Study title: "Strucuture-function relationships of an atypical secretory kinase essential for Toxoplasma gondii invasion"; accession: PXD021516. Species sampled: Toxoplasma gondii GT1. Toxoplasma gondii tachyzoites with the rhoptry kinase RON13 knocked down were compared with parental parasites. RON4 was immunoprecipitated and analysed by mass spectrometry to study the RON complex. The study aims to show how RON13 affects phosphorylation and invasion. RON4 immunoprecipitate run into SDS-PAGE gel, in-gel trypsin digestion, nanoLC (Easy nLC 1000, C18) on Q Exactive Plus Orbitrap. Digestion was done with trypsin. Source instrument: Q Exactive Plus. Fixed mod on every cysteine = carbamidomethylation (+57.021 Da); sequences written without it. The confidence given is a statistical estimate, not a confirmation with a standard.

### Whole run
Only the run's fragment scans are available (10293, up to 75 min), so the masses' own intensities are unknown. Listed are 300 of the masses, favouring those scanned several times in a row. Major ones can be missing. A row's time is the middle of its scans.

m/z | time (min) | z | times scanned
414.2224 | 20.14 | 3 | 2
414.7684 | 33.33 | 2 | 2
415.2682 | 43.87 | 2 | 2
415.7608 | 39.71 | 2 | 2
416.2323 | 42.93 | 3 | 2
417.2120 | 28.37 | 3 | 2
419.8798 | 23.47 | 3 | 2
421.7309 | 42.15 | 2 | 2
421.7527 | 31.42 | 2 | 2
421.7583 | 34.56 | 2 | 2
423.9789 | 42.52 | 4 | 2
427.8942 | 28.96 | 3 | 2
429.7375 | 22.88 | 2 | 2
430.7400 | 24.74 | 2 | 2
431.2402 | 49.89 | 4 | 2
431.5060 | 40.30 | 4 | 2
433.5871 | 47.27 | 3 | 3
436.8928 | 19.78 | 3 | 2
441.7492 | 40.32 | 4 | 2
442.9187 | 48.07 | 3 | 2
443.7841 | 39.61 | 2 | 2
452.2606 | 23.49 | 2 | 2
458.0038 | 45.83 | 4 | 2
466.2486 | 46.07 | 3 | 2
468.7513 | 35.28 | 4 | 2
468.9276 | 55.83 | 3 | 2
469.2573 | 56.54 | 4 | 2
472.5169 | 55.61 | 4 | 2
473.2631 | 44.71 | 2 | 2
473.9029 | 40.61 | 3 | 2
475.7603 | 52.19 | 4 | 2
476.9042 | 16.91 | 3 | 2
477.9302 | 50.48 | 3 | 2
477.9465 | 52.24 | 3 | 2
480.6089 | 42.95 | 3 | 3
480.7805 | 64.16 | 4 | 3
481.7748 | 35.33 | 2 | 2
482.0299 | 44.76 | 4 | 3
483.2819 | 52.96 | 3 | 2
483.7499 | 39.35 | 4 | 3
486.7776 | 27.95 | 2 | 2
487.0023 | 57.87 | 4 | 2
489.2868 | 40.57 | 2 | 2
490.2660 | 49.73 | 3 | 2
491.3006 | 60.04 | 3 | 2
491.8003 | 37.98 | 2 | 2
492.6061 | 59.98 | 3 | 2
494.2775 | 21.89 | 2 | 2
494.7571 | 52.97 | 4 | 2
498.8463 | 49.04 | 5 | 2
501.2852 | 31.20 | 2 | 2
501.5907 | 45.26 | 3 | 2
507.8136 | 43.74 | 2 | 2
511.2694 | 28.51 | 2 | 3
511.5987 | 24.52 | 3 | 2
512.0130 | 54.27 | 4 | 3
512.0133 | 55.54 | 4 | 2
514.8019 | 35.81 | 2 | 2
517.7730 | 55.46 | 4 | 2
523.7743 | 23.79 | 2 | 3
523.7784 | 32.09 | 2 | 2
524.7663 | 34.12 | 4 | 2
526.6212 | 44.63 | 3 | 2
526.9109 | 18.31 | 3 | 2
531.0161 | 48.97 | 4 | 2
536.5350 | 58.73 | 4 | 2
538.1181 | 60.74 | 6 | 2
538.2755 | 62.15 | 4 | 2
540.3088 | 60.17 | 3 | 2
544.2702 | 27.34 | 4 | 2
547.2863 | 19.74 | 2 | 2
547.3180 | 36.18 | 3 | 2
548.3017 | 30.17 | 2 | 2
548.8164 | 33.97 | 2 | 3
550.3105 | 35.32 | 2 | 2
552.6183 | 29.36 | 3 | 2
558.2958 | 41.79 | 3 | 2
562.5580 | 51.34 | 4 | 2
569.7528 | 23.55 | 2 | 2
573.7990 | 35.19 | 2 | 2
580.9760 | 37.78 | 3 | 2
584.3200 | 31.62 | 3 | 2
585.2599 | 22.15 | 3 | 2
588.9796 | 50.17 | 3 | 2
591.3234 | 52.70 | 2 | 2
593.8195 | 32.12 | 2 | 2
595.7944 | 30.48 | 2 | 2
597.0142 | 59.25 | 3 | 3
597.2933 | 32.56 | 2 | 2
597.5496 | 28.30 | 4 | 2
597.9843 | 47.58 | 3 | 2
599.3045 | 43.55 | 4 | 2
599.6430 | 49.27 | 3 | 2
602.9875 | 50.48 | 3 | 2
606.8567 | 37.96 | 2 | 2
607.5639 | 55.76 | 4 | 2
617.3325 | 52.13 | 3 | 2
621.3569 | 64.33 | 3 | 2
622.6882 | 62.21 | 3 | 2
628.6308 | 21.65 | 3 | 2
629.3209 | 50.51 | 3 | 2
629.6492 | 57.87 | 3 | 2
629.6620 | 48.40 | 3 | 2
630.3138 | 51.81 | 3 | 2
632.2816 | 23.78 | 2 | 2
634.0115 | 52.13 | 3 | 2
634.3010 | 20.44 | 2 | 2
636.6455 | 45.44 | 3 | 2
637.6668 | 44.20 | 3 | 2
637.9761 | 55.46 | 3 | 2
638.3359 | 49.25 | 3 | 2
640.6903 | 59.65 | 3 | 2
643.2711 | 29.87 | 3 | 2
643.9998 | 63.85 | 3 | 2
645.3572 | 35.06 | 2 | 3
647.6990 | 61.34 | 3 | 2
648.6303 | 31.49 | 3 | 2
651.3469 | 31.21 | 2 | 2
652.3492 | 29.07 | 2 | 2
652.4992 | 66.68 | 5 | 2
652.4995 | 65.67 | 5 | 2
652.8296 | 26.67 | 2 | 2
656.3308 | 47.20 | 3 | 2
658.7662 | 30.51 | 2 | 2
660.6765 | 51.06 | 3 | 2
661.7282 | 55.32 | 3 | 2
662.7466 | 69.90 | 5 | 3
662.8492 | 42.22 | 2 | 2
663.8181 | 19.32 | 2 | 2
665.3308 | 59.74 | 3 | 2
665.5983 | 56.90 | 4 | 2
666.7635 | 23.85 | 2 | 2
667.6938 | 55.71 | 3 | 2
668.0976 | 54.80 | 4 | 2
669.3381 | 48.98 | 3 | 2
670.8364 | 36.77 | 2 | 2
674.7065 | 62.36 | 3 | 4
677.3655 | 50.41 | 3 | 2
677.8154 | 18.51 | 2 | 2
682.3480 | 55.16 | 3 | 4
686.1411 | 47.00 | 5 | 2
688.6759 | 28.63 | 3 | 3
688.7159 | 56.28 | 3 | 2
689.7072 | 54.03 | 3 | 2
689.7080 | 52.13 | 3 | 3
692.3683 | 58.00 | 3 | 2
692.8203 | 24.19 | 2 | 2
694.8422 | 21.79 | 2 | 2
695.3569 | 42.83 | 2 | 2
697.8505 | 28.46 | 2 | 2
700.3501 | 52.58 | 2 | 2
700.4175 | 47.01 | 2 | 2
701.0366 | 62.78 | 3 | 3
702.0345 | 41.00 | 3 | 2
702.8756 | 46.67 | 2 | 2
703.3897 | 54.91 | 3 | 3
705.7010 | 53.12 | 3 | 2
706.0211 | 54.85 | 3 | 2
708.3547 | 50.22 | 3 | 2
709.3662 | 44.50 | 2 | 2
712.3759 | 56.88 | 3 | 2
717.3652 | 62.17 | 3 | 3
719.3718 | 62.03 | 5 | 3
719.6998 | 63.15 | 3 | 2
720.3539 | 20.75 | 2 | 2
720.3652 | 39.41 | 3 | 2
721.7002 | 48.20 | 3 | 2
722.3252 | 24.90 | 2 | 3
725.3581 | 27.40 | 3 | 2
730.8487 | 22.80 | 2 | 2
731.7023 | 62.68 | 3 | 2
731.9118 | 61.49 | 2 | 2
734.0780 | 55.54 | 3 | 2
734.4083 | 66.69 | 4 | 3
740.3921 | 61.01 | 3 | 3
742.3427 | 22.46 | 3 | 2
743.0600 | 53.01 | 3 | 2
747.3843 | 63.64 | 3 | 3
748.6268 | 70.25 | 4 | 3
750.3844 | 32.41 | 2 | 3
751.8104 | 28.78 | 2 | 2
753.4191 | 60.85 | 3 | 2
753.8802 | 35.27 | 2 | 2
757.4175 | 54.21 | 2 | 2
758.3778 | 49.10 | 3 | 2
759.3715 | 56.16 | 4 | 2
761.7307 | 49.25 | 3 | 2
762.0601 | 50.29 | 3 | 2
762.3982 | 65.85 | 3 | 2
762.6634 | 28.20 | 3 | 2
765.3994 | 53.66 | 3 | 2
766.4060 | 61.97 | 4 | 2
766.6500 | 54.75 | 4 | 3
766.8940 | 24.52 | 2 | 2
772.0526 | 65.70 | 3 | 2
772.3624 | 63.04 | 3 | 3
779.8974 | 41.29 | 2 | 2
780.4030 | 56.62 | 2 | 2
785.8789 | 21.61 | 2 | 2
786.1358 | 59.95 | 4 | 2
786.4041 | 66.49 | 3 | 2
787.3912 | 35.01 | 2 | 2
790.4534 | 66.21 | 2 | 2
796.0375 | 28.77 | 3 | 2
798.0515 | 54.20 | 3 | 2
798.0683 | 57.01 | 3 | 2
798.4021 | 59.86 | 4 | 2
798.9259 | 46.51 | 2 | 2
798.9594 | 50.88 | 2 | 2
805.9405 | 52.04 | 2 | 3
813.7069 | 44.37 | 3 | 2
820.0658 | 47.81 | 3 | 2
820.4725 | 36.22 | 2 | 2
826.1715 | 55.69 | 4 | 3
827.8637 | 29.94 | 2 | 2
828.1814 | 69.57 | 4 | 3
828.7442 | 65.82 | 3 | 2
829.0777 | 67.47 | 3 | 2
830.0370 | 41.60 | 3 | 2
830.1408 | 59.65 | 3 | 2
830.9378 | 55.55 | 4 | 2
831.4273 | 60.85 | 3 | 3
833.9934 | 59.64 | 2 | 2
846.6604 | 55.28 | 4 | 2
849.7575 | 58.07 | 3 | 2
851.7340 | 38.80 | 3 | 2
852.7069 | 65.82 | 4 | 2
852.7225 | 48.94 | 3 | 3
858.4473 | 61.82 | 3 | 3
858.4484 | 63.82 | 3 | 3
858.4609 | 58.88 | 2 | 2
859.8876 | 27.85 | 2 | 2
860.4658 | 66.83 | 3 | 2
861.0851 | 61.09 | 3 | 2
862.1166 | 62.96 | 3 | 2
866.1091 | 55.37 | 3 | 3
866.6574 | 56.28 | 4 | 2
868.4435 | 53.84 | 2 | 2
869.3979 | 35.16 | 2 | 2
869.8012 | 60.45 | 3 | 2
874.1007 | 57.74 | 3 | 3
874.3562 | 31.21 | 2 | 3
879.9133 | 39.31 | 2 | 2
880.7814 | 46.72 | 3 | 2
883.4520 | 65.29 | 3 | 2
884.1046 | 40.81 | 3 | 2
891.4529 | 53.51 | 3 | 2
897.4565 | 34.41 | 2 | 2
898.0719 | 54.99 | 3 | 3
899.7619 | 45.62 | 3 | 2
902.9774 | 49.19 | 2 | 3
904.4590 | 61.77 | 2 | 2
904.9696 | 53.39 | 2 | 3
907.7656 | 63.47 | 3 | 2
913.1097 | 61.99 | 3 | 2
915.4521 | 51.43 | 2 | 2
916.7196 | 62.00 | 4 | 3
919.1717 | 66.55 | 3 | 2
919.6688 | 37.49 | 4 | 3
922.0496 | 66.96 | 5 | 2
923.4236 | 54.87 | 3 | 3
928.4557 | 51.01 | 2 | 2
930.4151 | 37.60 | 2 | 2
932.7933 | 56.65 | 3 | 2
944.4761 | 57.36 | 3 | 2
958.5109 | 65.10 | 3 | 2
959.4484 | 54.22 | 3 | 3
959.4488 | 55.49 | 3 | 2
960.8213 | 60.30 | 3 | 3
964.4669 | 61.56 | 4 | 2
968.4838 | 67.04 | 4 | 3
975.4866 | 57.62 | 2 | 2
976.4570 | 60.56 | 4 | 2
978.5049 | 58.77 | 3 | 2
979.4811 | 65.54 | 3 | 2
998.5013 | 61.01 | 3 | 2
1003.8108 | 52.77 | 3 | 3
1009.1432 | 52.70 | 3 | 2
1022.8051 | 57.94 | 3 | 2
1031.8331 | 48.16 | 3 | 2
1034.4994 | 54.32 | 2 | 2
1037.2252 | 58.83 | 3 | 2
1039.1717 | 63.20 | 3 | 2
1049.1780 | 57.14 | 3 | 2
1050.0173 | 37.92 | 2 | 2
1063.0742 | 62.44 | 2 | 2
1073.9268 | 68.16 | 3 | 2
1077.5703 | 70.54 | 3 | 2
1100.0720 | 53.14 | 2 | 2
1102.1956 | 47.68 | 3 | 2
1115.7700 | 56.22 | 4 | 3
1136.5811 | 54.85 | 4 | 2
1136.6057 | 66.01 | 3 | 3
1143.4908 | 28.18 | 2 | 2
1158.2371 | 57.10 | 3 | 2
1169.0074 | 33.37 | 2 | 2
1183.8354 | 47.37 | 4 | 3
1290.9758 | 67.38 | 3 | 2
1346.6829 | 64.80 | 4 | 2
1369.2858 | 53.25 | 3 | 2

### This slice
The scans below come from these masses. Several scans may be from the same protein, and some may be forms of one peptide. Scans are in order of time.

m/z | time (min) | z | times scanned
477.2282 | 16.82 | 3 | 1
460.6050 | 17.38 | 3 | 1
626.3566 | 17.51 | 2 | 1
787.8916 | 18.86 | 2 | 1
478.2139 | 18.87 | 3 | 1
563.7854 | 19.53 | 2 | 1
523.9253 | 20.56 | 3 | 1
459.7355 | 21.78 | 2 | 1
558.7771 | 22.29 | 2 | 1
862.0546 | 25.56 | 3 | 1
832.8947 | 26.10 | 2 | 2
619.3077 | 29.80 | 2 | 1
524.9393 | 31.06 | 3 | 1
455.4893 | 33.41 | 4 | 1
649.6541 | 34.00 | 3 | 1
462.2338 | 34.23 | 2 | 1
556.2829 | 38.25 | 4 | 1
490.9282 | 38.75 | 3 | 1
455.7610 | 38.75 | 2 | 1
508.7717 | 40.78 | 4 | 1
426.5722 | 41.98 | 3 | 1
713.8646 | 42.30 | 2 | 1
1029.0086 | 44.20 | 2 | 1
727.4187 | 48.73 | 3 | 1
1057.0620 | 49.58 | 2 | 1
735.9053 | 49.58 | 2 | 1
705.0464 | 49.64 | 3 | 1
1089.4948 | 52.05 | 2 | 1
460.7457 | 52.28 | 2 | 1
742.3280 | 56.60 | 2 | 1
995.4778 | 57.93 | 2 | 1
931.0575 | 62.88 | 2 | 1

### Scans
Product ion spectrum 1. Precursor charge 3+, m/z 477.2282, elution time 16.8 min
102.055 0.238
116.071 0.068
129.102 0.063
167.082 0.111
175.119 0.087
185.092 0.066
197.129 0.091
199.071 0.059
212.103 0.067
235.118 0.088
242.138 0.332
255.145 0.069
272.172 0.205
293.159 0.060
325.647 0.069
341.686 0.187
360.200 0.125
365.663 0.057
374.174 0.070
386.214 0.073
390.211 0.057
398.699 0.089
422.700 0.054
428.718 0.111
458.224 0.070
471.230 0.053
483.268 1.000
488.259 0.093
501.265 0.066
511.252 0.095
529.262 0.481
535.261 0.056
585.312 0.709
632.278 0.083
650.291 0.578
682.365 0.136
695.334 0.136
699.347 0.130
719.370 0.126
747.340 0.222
Candidate peptides: {"TAEGQETQHSSVR": "25%", "other": "75%"}
Peaks accounted for: {"y5": 585.312, "imm(E)": 102.055, "y7-18^2": 398.699, "y1": 175.119, "y5^2": 293.159, "precursor-18^3": 471.230}
Likely co-fragmented peptide: TRYNDPPPQGAGR/3 at m/z 476.90, with y4 360.200, y5 488.259, b4 535.261, b5 650.291, y7 682.365, b6 747.340

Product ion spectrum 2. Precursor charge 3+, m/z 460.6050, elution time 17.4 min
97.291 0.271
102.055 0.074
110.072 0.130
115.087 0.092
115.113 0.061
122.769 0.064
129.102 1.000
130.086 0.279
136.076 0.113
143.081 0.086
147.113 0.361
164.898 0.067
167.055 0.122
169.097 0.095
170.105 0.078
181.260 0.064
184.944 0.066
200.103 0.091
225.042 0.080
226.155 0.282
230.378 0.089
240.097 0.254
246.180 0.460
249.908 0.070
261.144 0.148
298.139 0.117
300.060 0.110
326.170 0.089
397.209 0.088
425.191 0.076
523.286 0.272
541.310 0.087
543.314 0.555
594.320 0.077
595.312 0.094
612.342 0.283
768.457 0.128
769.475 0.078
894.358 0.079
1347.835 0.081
Candidate peptides: {"KAQAAAAPKPAEVK": "90%"}
Peaks accounted for: {"y1-18": 129.102, "y5": 543.314, "y2": 246.180, "y1": 147.113, "b7": 612.342, "y1-17": 130.086, "int PKPAE": 523.286, "y7": 768.457, "int PAE": 298.139, "b7-17": 595.312, "int PAEV": 397.209, "b6": 541.310, "imm(E)": 102.055}

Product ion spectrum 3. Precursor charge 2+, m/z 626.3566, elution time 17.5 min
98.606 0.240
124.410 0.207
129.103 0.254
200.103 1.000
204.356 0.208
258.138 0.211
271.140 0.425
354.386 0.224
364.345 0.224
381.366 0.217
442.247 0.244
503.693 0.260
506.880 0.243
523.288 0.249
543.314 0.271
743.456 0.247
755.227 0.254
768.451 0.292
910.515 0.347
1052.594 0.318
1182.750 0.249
Candidate peptides: {"AQAAAAPKPAEVK": "90%"}
Peaks accounted for: {"b2": 200.103, "b3": 271.140, "y5": 543.314, "y1-18": 129.103, "int PKPAE": 523.288}

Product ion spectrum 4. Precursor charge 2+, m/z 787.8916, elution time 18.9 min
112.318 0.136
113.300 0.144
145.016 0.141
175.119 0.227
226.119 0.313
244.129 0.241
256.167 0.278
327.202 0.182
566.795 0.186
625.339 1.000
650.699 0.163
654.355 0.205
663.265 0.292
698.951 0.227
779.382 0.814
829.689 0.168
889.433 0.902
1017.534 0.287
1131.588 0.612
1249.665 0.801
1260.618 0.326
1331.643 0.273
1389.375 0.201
Candidate peptides: {"GSVAENKTENAGIER": "90%"}
Peaks accounted for: {"y8": 889.433, "precursor-17^2": 779.382, "y10": 1131.588, "y11": 1260.618, "b3-18": 226.119, "y9": 1017.534, "y12": 1331.643, "b3": 244.129, "y1": 175.119}
Likely co-fragmented peptide: LAAAPAGGANKPNAPAGK/2 at m/z 788.43, with b3 256.167, b4 327.202, y7 654.355, y14 1249.665

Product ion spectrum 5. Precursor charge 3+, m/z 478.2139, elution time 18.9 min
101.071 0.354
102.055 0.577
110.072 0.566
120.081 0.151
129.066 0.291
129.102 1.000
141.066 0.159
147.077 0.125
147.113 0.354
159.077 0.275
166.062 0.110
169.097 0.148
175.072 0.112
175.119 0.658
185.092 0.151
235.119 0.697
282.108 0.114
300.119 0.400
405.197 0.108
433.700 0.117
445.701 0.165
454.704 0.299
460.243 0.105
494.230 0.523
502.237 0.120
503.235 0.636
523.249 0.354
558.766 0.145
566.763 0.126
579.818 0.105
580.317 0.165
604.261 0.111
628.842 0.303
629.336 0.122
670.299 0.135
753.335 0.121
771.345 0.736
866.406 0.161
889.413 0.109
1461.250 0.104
Candidate peptides: {"AGPSDPHTTYACR": "99%"}
Peaks accounted for: {"y6": 771.345, "int PH": 235.119, "y1": 175.119, "y8^2": 503.235, "imm(H)": 110.072, "y8-18^2": 494.230, "int PSD": 300.119, "a2": 101.071, "y7^2": 454.704, "b2": 129.066, "y7-18^2": 445.701, "int PS": 185.092, "y5": 670.299, "y6-18": 753.335, "int PSD-18": 282.108, "y10^2": 604.261}

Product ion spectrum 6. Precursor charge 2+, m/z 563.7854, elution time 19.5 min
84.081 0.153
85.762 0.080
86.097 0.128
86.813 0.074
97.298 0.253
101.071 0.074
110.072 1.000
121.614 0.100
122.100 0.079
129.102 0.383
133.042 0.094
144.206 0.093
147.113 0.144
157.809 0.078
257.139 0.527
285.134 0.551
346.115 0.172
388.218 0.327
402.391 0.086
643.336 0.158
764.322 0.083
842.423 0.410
Candidate peptides: {"HFGAAPGTPGSK": "90%"}
Peaks accounted for: {"imm(H)": 110.072, "b2": 285.134, "a2": 257.139, "y10": 842.423, "y1-18": 129.102, "y4": 388.218, "y7": 643.336, "imm(K-17)": 84.081, "y1": 147.113}

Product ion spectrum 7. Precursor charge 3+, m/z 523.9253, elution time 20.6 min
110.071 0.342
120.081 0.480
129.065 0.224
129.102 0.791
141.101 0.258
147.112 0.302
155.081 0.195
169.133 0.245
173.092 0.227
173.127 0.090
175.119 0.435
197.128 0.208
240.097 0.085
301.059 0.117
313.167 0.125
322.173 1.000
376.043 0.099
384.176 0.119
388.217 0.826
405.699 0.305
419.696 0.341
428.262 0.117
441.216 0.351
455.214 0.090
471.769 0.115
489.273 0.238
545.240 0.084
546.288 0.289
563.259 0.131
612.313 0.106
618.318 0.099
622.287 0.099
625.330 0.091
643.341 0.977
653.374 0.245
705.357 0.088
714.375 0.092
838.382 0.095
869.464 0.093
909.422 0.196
Relative to scan 6, this peptide measures about 443.20 Da heavier. The peaks in common include scan 6's y1, y4 and y7.
Candidate peptides: {"EADKHFGAAPGTPGSK": "90%"}
Peaks accounted for: {"y7^2": 322.173, "y7": 643.341, "y4": 388.217, "y1-18": 129.102, "imm(F)": 120.081, "imm(H)": 110.071, "b8-18^2": 419.696, "y1": 147.112, "y6": 546.288, "y5": 489.273, "a2": 173.092, "int GA": 129.065, "b9-18": 909.422, "int PG": 155.081, "b5-18": 563.259, "y7-18^2": 313.167, "b7-18^2": 384.176, "b8-18": 838.382, "y8": 714.375, "y7-18": 625.330, "b9-18^2": 455.214}

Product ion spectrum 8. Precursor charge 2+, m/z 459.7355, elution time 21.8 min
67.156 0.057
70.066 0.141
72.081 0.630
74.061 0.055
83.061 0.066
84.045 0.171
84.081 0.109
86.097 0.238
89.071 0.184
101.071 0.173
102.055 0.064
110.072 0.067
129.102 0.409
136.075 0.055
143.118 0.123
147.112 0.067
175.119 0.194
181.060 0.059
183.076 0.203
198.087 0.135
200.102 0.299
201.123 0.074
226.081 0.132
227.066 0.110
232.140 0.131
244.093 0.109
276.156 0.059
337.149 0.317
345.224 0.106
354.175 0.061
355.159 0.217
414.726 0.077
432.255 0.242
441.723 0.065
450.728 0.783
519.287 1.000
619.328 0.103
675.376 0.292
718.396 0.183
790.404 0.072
Candidate peptides: {"QDGVSSLGR": "99%"}
Peaks accounted for: {"y5": 519.287, "precursor-18^2": 450.728, "imm(V)": 72.081, "y7": 675.376, "y4": 432.255, "imm(L/I)": 86.097, "y1": 175.119, "a1": 101.071, "imm(Q-17)": 84.045, "b2-18": 226.081, "y2": 232.140, "b2-17": 227.066, "b2": 244.093, "y3": 345.224, "int SL": 201.123, "y8": 790.404}

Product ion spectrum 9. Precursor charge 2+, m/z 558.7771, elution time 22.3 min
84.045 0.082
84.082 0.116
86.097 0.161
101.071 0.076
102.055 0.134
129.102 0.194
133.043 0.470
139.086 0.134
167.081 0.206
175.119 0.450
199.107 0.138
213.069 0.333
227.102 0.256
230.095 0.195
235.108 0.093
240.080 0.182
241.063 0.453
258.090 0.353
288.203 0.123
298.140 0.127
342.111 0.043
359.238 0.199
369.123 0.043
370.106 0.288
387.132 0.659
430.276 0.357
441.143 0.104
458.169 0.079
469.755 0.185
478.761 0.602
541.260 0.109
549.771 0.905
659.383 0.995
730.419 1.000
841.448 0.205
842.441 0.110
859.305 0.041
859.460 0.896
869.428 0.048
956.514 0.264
Candidate peptides: {"CPEATQAALR": "99%"}
Peaks accounted for: {"y7": 730.419, "y6": 659.383, "precursor-18^2": 549.771, "y8": 859.460, "b3": 387.132, "y9^2": 478.761, "a1": 133.043, "y1": 175.119, "y4": 430.276, "b2": 258.090, "y9": 956.514, "int PE": 227.102, "y8-18": 841.448, "y3": 359.238, "a2": 230.095, "y9-18^2": 469.755, "b2-18": 240.080, "imm(L/I)": 86.097, "int PE-28": 199.107, "imm(E)": 102.055, "int PEA": 298.140, "y2": 288.203, "y8-17": 842.441, "imm(E-18)": 84.045, "b4": 458.169, "imm(Q)": 101.071, "b3-18": 369.123}

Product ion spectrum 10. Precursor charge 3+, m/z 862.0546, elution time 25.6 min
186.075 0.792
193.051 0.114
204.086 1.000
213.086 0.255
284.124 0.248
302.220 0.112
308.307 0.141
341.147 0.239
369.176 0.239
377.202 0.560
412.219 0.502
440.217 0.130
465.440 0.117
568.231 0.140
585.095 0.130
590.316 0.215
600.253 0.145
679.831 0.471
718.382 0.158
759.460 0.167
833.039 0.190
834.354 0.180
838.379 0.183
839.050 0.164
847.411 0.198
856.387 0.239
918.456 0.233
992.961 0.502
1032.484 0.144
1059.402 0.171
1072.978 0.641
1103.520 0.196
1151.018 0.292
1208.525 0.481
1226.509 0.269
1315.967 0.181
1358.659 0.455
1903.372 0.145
Candidate peptides: {"APDGVCPDREEPGTANAEQGGVTEK": "99%"}
Peaks accounted for: {"y20^2": 1072.978, "y3": 377.202, "a5": 412.219, "y19^2": 992.961, "y23^2": 1208.525, "y14^2": 679.831, "y14": 1358.659, "y22^2": 1151.018, "b11": 1226.509, "int PD": 213.086, "b3": 284.124, "precursor-17^3": 856.387, "int PDGV": 369.176, "b4": 341.147, "y9": 918.456, "y6": 590.316, "y8": 847.411, "y11": 1103.520, "y24^3": 838.379, "y7": 718.382, "b6": 600.253, "y10": 1032.484, "b5": 440.217}

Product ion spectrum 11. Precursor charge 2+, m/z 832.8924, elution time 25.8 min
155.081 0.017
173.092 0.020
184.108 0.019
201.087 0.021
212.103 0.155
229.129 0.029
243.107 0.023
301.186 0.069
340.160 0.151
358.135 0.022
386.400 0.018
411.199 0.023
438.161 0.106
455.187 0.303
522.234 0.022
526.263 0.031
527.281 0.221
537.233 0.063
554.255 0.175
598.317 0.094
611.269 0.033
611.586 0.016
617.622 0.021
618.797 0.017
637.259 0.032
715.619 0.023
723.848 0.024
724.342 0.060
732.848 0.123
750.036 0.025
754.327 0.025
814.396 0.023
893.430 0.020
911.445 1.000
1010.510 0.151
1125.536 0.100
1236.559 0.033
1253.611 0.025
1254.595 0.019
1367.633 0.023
Candidate peptides: {"EAPNQDVPSEAPEGPK": "99%"}
Peaks accounted for: {"y9": 911.445, "int PNQD": 455.187, "y5": 527.281, "int PNQDV": 554.255, "int PN": 212.103, "int PNQ": 340.160, "y10": 1010.510, "y14^2": 732.848, "y11": 1125.536, "y6": 598.317, "y3": 301.186, "y14-17^2": 724.342, "int PSEAPE": 611.269, "y12-17": 1236.559, "b6-18": 637.259, "b7": 754.327, "y12": 1253.611, "y14-18^2": 723.848, "y8": 814.396, "int APNQ": 411.199, "int NQ": 243.107, "y13": 1367.633, "int NQD": 358.135, "b5-18": 522.234, "b2": 201.087, "y9-18": 893.430, "a2": 173.092, "int PN-28": 184.108, "int GP": 155.081}

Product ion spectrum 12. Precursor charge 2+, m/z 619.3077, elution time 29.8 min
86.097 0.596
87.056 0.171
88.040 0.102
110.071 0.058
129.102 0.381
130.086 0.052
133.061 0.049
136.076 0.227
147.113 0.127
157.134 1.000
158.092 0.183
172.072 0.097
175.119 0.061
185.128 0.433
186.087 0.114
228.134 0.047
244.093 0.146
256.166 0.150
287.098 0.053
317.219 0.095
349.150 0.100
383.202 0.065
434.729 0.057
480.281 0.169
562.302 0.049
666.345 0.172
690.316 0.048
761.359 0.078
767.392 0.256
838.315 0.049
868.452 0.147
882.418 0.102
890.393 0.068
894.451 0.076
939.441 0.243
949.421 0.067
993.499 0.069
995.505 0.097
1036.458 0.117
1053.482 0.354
Candidate peptides: {"ALNGDTGEYGIK": "99%"}
Peaks accounted for: {"a2": 157.134, "imm(L/I)": 86.097, "b2": 185.128, "y1-18": 129.102, "y10": 1053.482, "y7": 767.392, "y9": 939.441, "imm(Y)": 136.076, "y6": 666.345, "imm(N)": 87.056, "y4": 480.281, "y1": 147.113, "y10-17": 1036.458, "imm(D)": 88.040, "y8": 882.418, "int NG": 172.072, "y3": 317.219, "int NGD": 287.098, "y1-17": 130.086, "int LN": 228.134}

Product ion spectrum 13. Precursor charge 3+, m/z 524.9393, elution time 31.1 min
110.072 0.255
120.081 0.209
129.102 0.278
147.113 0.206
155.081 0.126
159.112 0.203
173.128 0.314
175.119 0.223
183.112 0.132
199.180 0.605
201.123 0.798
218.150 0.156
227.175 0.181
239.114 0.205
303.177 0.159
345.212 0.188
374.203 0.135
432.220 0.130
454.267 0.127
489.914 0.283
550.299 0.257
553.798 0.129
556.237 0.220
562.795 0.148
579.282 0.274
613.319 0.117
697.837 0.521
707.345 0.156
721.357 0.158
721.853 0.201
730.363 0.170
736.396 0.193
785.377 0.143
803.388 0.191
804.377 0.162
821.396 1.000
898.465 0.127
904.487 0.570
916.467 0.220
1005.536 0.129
Candidate peptides: {"LSETHTPASVANFAK": "99%"}
Peaks accounted for: {"b2": 201.123, "y9": 904.487, "a2": 173.128, "y1-18": 129.102, "y5": 550.299, "imm(H)": 110.072, "imm(F)": 120.081, "y1": 147.113, "int TH": 239.114, "y14-17^2": 721.853, "y7": 736.396, "y14^2": 730.363, "y14-18^2": 721.357, "y2": 218.150, "y11-18^2": 562.795, "y3^2": 183.112, "y10": 1005.536, "y12-18^2": 613.319}

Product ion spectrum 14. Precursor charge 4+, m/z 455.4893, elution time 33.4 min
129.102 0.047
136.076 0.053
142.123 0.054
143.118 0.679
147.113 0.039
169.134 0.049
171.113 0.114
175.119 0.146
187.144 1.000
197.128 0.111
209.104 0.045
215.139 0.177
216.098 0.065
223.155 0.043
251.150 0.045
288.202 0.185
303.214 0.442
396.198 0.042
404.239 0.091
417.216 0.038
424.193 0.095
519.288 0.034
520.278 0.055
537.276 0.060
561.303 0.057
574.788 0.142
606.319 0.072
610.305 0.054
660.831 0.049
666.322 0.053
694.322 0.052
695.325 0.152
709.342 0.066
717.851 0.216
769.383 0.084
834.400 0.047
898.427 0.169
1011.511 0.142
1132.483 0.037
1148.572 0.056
Candidate peptides: {"GITINATHVEYETSKR": "99%"}
Peaks accounted for: {"int IT-28": 187.144, "a2": 143.118, "y2": 303.214, "y12^2": 717.851, "int IT": 215.139, "y1": 175.119, "y8": 1011.511, "y9^2": 574.788, "b2": 171.113, "int IT-18": 197.128, "int NATH": 424.193, "y12-17^2": 709.342, "y9": 1148.572, "imm(Y)": 136.076, "y11^2": 660.831}

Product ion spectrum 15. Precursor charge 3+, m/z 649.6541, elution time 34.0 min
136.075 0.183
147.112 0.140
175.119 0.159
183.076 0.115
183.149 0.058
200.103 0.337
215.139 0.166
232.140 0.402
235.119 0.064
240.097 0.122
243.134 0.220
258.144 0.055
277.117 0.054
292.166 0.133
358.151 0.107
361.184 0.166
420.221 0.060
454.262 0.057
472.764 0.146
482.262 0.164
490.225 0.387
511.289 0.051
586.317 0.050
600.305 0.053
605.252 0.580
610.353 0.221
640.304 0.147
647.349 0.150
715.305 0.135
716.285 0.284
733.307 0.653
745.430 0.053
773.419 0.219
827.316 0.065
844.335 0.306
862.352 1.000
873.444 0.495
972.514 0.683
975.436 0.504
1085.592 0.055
Candidate peptides: {"AQYKPIDGVIEQDEEGR": "99%"}
Peaks accounted for: {"y7": 862.352, "b9": 972.514, "y6": 733.307, "y5": 605.252, "y8": 975.436, "b8": 873.444, "y2": 232.140, "y4": 490.225, "b2": 200.103, "y7-18": 844.335, "y6-17": 716.285, "int IE": 243.134, "imm(Y)": 136.075, "int IE-28": 215.139, "y3": 361.184, "int PIDGV": 482.262, "y1": 175.119, "y6-18": 715.305, "int YK": 292.166, "b2-17": 183.076, "y6-18^2": 358.151, "int QYK": 420.221, "int KPID": 454.262, "b10": 1085.592}

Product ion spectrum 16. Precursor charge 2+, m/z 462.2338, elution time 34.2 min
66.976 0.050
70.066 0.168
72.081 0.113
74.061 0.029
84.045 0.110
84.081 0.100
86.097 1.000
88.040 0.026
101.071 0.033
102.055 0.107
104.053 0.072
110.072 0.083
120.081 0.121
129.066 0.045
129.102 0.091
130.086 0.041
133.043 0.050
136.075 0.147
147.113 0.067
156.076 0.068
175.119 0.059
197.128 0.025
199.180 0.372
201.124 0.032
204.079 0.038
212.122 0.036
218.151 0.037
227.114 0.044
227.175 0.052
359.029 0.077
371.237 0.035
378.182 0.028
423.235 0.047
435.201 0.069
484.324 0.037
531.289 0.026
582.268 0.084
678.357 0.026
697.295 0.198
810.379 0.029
Candidate peptides: {"LIDFGCAK": "90%"}
Peaks accounted for: {"imm(L/I)": 86.097, "a2": 199.180, "y6": 697.295, "imm(F)": 120.081, "imm(K-17)": 84.081, "y1-18": 129.102, "y5": 582.268, "y4": 435.201, "y1": 147.113, "b2": 227.175, "imm(C(cam))": 133.043, "y1-17": 130.086, "y2": 218.151, "y2-17": 201.124, "y7": 810.379, "y3": 378.182, "imm(D)": 88.040}

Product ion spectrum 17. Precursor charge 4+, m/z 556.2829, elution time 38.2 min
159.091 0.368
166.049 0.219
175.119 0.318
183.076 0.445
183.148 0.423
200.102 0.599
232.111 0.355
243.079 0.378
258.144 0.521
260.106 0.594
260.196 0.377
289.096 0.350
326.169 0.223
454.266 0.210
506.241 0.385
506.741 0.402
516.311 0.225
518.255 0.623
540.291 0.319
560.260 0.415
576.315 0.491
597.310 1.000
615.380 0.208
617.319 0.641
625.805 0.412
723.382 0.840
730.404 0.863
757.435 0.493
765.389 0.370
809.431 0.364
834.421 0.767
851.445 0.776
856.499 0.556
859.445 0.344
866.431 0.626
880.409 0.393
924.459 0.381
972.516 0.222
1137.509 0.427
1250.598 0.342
Compared with scan 15, this peptide measures about 275.16 Da heavier. Recurring here: scan 15's b2 and b9. Shifted by that mass: that scan's y4 to 765.389 (y6 here), y5 to 880.409 (y7 here), y7 to 1137.509 (y9 here), y8 to 1250.598 (y10 here).
Candidate peptides: {"AQYKPIDGVIEQDEEGRFK": "90%"}
Peaks accounted for: {"y15^2": 866.431, "b2": 200.102, "b2-17": 183.076, "y9": 1137.509, "y9-18^2": 560.260, "y10^2": 625.805, "y7": 880.409, "y6": 765.389, "y10": 1250.598, "int PID": 326.169, "b9": 972.516, "int KPID": 454.266}

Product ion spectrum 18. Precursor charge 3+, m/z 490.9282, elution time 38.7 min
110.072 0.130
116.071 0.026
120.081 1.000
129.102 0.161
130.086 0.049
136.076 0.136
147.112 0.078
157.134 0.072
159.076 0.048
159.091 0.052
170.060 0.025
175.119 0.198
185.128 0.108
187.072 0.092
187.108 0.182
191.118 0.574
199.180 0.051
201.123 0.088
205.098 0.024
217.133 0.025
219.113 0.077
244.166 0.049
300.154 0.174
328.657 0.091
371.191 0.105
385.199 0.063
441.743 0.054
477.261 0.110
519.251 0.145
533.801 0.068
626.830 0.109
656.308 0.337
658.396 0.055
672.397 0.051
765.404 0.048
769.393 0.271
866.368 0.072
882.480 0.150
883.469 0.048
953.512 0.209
Candidate peptides: {"AFGEIALIHNTER": "99%"}
Peaks accounted for: {"imm(F)": 120.081, "a2": 191.118, "y5": 656.308, "y6": 769.393, "y8": 953.512, "y1": 175.119, "int GEI": 300.154, "y7": 882.480, "y4": 519.251, "imm(H)": 110.072, "y8^2": 477.261, "y11^2": 626.830, "int IA": 185.128, "int GEIA": 371.191, "int GE": 187.072, "y5^2": 328.657, "b2": 219.113, "int IA-28": 157.134, "y9^2": 533.801, "y6^2": 385.199, "y7^2": 441.743, "int GE-28": 159.076, "int FG": 205.098}

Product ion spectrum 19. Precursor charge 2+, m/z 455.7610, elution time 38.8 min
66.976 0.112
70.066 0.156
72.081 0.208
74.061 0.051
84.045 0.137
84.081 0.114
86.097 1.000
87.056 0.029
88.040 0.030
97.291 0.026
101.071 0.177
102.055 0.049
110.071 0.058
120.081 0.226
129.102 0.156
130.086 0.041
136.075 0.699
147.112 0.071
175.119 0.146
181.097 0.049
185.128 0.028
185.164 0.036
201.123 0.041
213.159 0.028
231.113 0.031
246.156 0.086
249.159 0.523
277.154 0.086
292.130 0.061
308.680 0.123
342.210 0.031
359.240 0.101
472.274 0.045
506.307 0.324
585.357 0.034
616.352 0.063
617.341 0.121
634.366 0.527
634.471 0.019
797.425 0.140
Candidate peptides: {"LYQFLAR": "99%"}
Peaks accounted for: {"imm(L/I)": 86.097, "imm(Y)": 136.075, "y5": 634.366, "a2": 249.159, "y4": 506.307, "imm(F)": 120.081, "imm(Q)": 101.071, "y1": 175.119, "y6": 797.425, "imm(Q-17)": 84.045, "y5-17": 617.341, "y3": 359.240, "y2": 246.156, "b2": 277.154, "int YQ": 292.130, "y3-17": 342.210, "int LA": 185.128}

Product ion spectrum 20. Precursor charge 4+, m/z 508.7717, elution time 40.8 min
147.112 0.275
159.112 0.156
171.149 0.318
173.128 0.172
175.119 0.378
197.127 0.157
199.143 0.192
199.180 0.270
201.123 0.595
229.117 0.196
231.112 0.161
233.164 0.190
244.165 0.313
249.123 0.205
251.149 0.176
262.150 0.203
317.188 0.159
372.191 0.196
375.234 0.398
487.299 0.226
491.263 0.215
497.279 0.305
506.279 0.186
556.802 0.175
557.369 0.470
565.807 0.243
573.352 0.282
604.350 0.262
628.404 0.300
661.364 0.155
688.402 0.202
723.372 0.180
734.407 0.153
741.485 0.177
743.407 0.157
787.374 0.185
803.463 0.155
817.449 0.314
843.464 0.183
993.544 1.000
Candidate peptides: {"VSCTVELLHPTALHEGLR": "90%"}
Peaks accounted for: {"y9": 993.544, "y1": 175.119, "y9^2": 497.279, "y10^2": 565.807, "y15^2": 843.464, "y10-18^2": 556.802, "y13^2": 743.407, "a2": 159.112, "y13-18^2": 734.407}

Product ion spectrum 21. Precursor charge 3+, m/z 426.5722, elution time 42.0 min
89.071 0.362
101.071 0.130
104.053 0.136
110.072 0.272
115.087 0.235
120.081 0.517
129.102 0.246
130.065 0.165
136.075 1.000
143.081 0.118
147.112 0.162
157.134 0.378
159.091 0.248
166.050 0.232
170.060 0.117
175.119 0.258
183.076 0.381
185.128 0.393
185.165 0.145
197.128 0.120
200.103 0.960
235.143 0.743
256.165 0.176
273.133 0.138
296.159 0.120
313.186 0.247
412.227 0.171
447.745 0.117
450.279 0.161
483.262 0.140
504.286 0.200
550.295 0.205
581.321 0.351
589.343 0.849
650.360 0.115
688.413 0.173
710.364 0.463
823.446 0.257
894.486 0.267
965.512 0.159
Candidate peptides: {"AQIAALEMFRK": "99%"}
Peaks accounted for: {"b2": 200.103, "imm(F)": 120.081, "y5": 710.364, "b2-17": 183.076, "y4": 581.321, "y7": 894.486, "y6": 823.446, "b3": 313.186, "y1-18": 129.102, "int IAA": 256.165, "y6^2": 412.227, "y1": 147.112, "y3": 450.279, "y8": 965.512, "y8^2": 483.262, "imm(M)": 104.053, "imm(Q)": 101.071, "b3-17": 296.159, "y7^2": 447.745}

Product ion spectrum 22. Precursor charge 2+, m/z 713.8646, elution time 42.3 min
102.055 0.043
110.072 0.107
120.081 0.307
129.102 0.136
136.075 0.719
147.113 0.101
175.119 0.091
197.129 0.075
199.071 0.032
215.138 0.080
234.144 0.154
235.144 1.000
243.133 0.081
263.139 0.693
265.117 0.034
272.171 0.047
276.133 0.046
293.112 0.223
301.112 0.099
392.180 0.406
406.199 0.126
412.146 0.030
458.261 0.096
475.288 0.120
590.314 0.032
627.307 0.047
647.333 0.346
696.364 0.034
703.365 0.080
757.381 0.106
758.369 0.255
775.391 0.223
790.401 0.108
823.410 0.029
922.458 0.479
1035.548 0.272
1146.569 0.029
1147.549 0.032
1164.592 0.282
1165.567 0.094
Candidate peptides: {"VYELFQGDQLSK": "99%"}
Peaks accounted for: {"a2": 235.144, "imm(Y)": 136.075, "b2": 263.139, "y8": 922.458, "b3": 392.180, "y6": 647.333, "imm(F)": 120.081, "y10": 1164.592, "y9": 1035.548, "y7-17": 758.369, "int YE": 293.112, "y7": 775.391, "y2": 234.144, "y1-18": 129.102, "int YEL": 406.199, "y4": 475.288, "y7-18": 757.381, "y1": 147.113, "int QGD": 301.112, "y4-17": 458.261, "int EL": 243.133, "int EL-28": 215.138, "int FQ": 276.133, "imm(E)": 102.055, "int YE-28": 265.117, "y5": 590.314, "y10-17": 1147.549, "y10-18": 1146.569}

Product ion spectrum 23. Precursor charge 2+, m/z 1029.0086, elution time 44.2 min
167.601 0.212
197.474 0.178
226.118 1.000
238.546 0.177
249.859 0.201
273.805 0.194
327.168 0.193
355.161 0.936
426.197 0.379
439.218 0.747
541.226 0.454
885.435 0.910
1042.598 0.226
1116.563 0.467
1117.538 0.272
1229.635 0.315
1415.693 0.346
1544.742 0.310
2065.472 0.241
Candidate peptides: {"TSVPQEADLSSGAYLVYEK": "90%"}
Peaks accounted for: {"int PQE": 355.161, "y16^2": 885.435, "y3": 439.218, "y10": 1116.563, "int PQEAD": 541.226, "int PQEA": 426.197, "y13": 1415.693, "y11": 1229.635, "y14": 1544.742}

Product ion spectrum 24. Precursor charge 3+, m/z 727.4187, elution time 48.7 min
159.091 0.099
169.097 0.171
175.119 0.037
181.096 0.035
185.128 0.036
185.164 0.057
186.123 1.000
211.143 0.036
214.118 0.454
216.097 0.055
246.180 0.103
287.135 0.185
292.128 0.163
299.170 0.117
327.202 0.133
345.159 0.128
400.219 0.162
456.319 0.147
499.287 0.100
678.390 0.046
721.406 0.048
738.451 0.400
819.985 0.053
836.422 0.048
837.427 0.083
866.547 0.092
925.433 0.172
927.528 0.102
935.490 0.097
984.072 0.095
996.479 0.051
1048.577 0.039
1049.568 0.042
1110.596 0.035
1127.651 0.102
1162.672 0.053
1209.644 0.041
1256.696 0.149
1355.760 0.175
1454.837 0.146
Candidate peptides: {"NVITNALVVENFKPGQPIVK": "99%"}
Peaks accounted for: {"a2": 186.123, "b2": 214.118, "y7": 738.451, "int TNA": 287.135, "y12": 1355.760, "int ITNA": 400.219, "y11": 1256.696, "y4": 456.319, "y13": 1454.837, "b3": 327.202, "int NAL": 299.170, "y2": 246.180, "y10": 1127.651, "y17^2": 927.528, "y18^2": 984.072, "y8": 866.547, "int TN": 216.097, "y15^2": 819.985, "precursor-18^3": 721.406, "y12^2": 678.390, "int PI": 211.143, "int AL": 185.128}

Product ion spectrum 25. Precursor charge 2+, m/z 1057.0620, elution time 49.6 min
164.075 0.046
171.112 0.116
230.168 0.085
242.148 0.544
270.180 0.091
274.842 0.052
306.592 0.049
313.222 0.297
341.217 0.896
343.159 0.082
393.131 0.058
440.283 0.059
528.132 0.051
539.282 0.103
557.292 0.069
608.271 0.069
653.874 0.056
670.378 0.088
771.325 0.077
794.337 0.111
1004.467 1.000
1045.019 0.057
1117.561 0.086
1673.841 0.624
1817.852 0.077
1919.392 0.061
Candidate peptides: {"AVAVVPSASTLIPIGEQMDSK": "90%"}
Peaks accounted for: {"y9": 1004.467, "b4": 341.217, "y16": 1673.841, "b3": 242.148, "a4": 313.222, "b2": 171.112, "y7": 794.337, "int VAV": 270.180, "y10": 1117.561, "int PSAS": 343.159, "y5": 608.271, "int PSASTL": 557.292, "b5": 440.283}

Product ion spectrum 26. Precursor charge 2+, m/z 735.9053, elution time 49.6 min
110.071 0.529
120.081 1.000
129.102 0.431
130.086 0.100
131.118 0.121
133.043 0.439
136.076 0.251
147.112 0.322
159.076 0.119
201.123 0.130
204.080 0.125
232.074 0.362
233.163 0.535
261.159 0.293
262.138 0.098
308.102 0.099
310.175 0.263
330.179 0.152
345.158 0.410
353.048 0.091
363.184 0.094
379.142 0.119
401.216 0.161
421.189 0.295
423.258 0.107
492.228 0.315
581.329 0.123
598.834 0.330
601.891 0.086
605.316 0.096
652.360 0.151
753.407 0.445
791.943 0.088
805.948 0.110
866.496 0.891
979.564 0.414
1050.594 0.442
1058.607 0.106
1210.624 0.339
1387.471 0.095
Candidate peptides: {"IFCAILTAGTLYK": "99%"}
Peaks accounted for: {"imm(F)": 120.081, "y8": 866.496, "a2": 233.163, "y7": 753.407, "imm(C(cam))": 133.043, "y1-18": 129.102, "y9": 979.564, "int CAI": 345.158, "int CA": 232.074, "y1": 147.112, "b4": 492.228, "b3": 421.189, "b2": 261.159, "y2": 310.175, "imm(Y)": 136.076, "y6": 652.360, "int CA-28": 204.080, "y5": 581.329, "int GT": 159.076, "int FCA": 379.142, "y3": 423.258, "y1-17": 130.086, "b5": 605.316}

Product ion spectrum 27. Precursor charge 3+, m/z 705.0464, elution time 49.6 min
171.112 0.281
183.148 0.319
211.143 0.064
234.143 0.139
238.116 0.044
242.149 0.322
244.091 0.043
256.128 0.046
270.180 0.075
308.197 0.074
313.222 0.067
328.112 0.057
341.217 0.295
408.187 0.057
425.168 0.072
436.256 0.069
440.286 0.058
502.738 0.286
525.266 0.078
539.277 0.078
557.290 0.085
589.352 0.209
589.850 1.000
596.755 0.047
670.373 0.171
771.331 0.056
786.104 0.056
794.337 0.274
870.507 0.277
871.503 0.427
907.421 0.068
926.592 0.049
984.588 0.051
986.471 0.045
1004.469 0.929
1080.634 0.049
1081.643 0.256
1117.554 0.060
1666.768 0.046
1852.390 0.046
Same neutral mass as scan 25, at another charge and at about the same time. The peaks in common include scan 25's b2, b3, b4, b5, y7, y9 and y10.
Candidate peptides: {"AVAVVPSASTLIPIGEQMDSK": "90%"}
Peaks accounted for: {"y9": 1004.469, "b3": 242.149, "int IP-28": 183.148, "b4": 341.217, "y9^2": 502.738, "b2": 171.112, "y7": 794.337, "y2": 234.143, "int PSASTL": 557.290, "int PIGEQ": 525.266, "int VAV": 270.180, "y8": 907.421, "a4": 313.222, "int IP": 211.143, "y10": 1117.554, "b5": 440.286, "int PSA": 256.128, "int PSA-18": 238.116}

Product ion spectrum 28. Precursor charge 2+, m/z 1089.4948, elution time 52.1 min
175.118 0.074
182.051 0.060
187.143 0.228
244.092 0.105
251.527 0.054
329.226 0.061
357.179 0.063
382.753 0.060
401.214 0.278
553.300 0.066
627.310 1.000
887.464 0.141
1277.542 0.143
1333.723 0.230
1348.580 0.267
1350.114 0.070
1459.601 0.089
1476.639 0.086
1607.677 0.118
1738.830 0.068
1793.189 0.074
Candidate peptides: {"TIQDLMQACDDFIPEPER": "90%"}
Peaks accounted for: {"y5": 627.310, "y3": 401.214, "y11": 1348.580, "a2": 187.143, "y10": 1277.542, "y7": 887.464, "y13": 1607.677, "int QD": 244.092, "y12-17": 1459.601, "y12": 1476.639, "y1": 175.118, "b5-18": 553.300}

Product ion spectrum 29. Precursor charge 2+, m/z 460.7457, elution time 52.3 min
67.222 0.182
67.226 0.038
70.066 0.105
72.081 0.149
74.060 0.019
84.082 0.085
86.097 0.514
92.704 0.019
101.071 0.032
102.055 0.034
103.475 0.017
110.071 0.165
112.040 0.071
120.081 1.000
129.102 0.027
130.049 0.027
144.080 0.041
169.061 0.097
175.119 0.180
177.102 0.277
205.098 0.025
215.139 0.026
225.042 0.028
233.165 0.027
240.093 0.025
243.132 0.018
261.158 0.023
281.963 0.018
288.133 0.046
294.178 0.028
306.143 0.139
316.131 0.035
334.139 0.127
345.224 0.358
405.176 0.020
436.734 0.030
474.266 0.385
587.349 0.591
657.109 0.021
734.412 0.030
Candidate peptides: unassigned

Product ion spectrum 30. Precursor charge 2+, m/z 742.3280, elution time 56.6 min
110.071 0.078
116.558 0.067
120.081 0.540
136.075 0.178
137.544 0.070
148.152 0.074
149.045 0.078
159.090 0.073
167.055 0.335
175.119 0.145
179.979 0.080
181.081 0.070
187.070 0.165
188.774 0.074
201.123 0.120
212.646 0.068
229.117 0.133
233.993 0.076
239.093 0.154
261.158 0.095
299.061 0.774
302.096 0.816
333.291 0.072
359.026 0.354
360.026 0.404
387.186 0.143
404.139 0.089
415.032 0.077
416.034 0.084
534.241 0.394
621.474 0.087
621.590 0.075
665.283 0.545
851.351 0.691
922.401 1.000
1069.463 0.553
Candidate peptides: {"GEDLFAWMMNNR": "99%"}
Peaks accounted for: {"y7": 922.401, "b3": 302.096, "y6": 851.351, "y8": 1069.463, "y5": 665.283, "imm(F)": 120.081, "y4": 534.241, "b2": 187.070, "y1": 175.119, "int DL": 229.117, "int DL-28": 201.123, "int LF": 261.158, "imm(W)": 159.090}

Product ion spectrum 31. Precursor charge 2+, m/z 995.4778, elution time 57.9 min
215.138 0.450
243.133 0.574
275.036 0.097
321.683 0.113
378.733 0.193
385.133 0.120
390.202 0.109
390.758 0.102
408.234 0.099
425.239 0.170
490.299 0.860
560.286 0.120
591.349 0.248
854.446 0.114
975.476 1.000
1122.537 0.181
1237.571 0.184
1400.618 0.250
Candidate peptides: {"ELLSFYDFPGDDTPFVK": "90%"}
Peaks accounted for: {"y9": 975.476, "y4": 490.299, "b2": 243.133, "a2": 215.138, "y12": 1400.618, "y5": 591.349, "y11": 1237.571, "y10": 1122.537, "b4-18": 425.239, "int PGDD": 385.133}

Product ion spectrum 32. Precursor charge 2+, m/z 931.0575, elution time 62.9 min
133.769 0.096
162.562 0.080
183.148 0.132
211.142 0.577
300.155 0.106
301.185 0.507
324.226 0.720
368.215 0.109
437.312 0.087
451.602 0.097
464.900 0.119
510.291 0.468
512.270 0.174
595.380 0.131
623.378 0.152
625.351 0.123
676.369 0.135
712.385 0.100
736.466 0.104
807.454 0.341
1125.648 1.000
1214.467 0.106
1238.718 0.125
Candidate peptides: {"ADLPLIIPVESVLSIPGK": "90%"}
Peaks accounted for: {"y11": 1125.648, "int LPL": 324.226, "int LP": 211.142, "y3": 301.185, "b5": 510.291, "int PVESV": 512.270, "b6": 623.378, "int LP-28": 183.148, "a6": 595.380, "y12": 1238.718, "int PVESVL": 625.351, "b3": 300.155, "b7": 736.466, "int LPLI": 437.312}

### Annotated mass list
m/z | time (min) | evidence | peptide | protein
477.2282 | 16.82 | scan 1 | TAEGQETQHSSVR (only a guess) | Glycine cleavage T-protein (Aminomethyl transferase) domain-containing protein (S7VWB9), if the peptide is right
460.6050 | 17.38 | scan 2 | KAQAAAAPKPAEVK | 40S ribosomal protein S6 (A0A125YZ10)
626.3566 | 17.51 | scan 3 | AQAAAAPKPAEVK | 40S ribosomal protein S6 (A0A125YZ10)
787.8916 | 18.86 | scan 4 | GSVAENKTENAGIER | Immune mapped protein 2 N-terminal domain-containing protein (S7WAV9)
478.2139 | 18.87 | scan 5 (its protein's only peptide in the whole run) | AGPSDPHTTYACR | Uncharacterized protein (S7V2T4) (rests on one peptide)
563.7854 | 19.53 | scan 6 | HFGAAPGTPGSK | Ribosomal protein RPL18 (A0A125YRB0)
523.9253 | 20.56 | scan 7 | EADKHFGAAPGTPGSK | Ribosomal protein RPL18 (A0A125YRB0)
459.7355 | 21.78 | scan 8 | QDGVSSLGR | Small ribosomal subunit protein uS17 (A0A125YQR5)
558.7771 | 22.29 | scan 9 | CPEATQAALR | Translocation protein SEC62 (A0A125YTM7)
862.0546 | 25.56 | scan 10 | APDGVCPDREEPGTANAEQGGVTEK | PKG
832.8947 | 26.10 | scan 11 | EAPNQDVPSEAPEGPK | PKG
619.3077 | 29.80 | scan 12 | ALNGDTGEYGIK | Elongation factor Tu (A0A125YIN4)
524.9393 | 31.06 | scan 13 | LSETHTPASVANFAK | Translocation protein SEC62 (A0A125YTM7)
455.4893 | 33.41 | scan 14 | GITINATHVEYETSKR | Elongation factor Tu (A0A125YIN4)
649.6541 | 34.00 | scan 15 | AQYKPIDGVIEQDEEGR | Translocation protein SEC62 (A0A125YTM7)
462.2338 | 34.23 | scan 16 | LIDFGCAK | PKG
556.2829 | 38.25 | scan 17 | AQYKPIDGVIEQDEEGRFK | Translocation protein SEC62 (A0A125YTM7)
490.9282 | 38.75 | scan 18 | AFGEIALIHNTER | PKG
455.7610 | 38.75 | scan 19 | LYQFLAR | Ribosomal protein RPL18 (A0A125YRB0)
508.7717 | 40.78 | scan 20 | VSCTVELLHPTALHEGLR | Elongation factor Tu (A0A125YIN4)
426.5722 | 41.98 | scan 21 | AQIAALEMFRK | Elongation factor Tu (A0A125YIN4)
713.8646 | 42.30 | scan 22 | VYELFQGDQLSK | PKG
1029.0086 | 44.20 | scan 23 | TSVPQEADLSSGAYLVYEK | Immune mapped protein 2 N-terminal domain-containing protein (S7WAV9)
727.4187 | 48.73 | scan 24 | NVITNALVVENFKPGQPIVK | PKG
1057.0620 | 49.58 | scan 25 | AVAVVPSASTLIPIGEQMDSK | Immune mapped protein 2 N-terminal domain-containing protein (S7WAV9)
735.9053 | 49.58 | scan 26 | IFCAILTAGTLYK | Translocation protein SEC62 (A0A125YTM7)
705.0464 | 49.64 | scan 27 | AVAVVPSASTLIPIGEQMDSK | Immune mapped protein 2 N-terminal domain-containing protein (S7WAV9)
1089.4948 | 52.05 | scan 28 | TIQDLMQACDDFIPEPER | Elongation factor Tu (A0A125YIN4)
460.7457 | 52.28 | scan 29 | unassigned | -
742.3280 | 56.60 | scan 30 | GEDLFAWMMNNR | Translocation protein SEC62 (A0A125YTM7)
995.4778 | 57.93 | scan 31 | ELLSFYDFPGDDTPFVK | Elongation factor Tu (A0A125YIN4)
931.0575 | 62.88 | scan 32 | ADLPLIIPVESVLSIPGK | Elongation factor Tu (A0A125YIN4)

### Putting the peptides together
- Scans 2 and 3: 2 peptides of 40S ribosomal protein S6 (TGGT1_210690, A0A125YZ10). These scans cover residues 229-242 of its 256 residues.
- Scans 4, 23, 25 and 27: 3 peptides of Immune mapped protein 2 N-terminal domain-containing protein (TGGT1_255420, S7WAV9). These scans cover residues 54-68, 102-120 and 238-258 of its 278 residues.
- Scans 6, 7 and 19: 3 peptides of Ribosomal protein RPL18 (TGGT1_300000, A0A125YRB0). These scans cover residues 32-38 and 146-161 of its 187 residues.
- Scans 9, 13, 15, 17, 26 and 30: 6 peptides of Translocation protein SEC62 (TGGT1_293570, A0A125YTM7). These scans cover residues 44-55, 93-111, 241-268 and 363-372 of its 390 residues.
- Scans 10, 11, 16, 18, 22 and 24: 6 peptides of cGMP-dependent protein kinase (PKG, Q8MMZ7). These scans cover residues 69-93, 121-136, 251-263, 318-337, 427-438 and 823-830 of its 994 residues.
- Scans 12, 14, 20, 21, 28, 31 and 32: 7 peptides of Elongation factor Tu (TGGT1_262380, A0A125YIN4). These scans cover residues 213-228, 309-325, 331-360, 362-379, 410-420 and 513-530 of its 552 residues.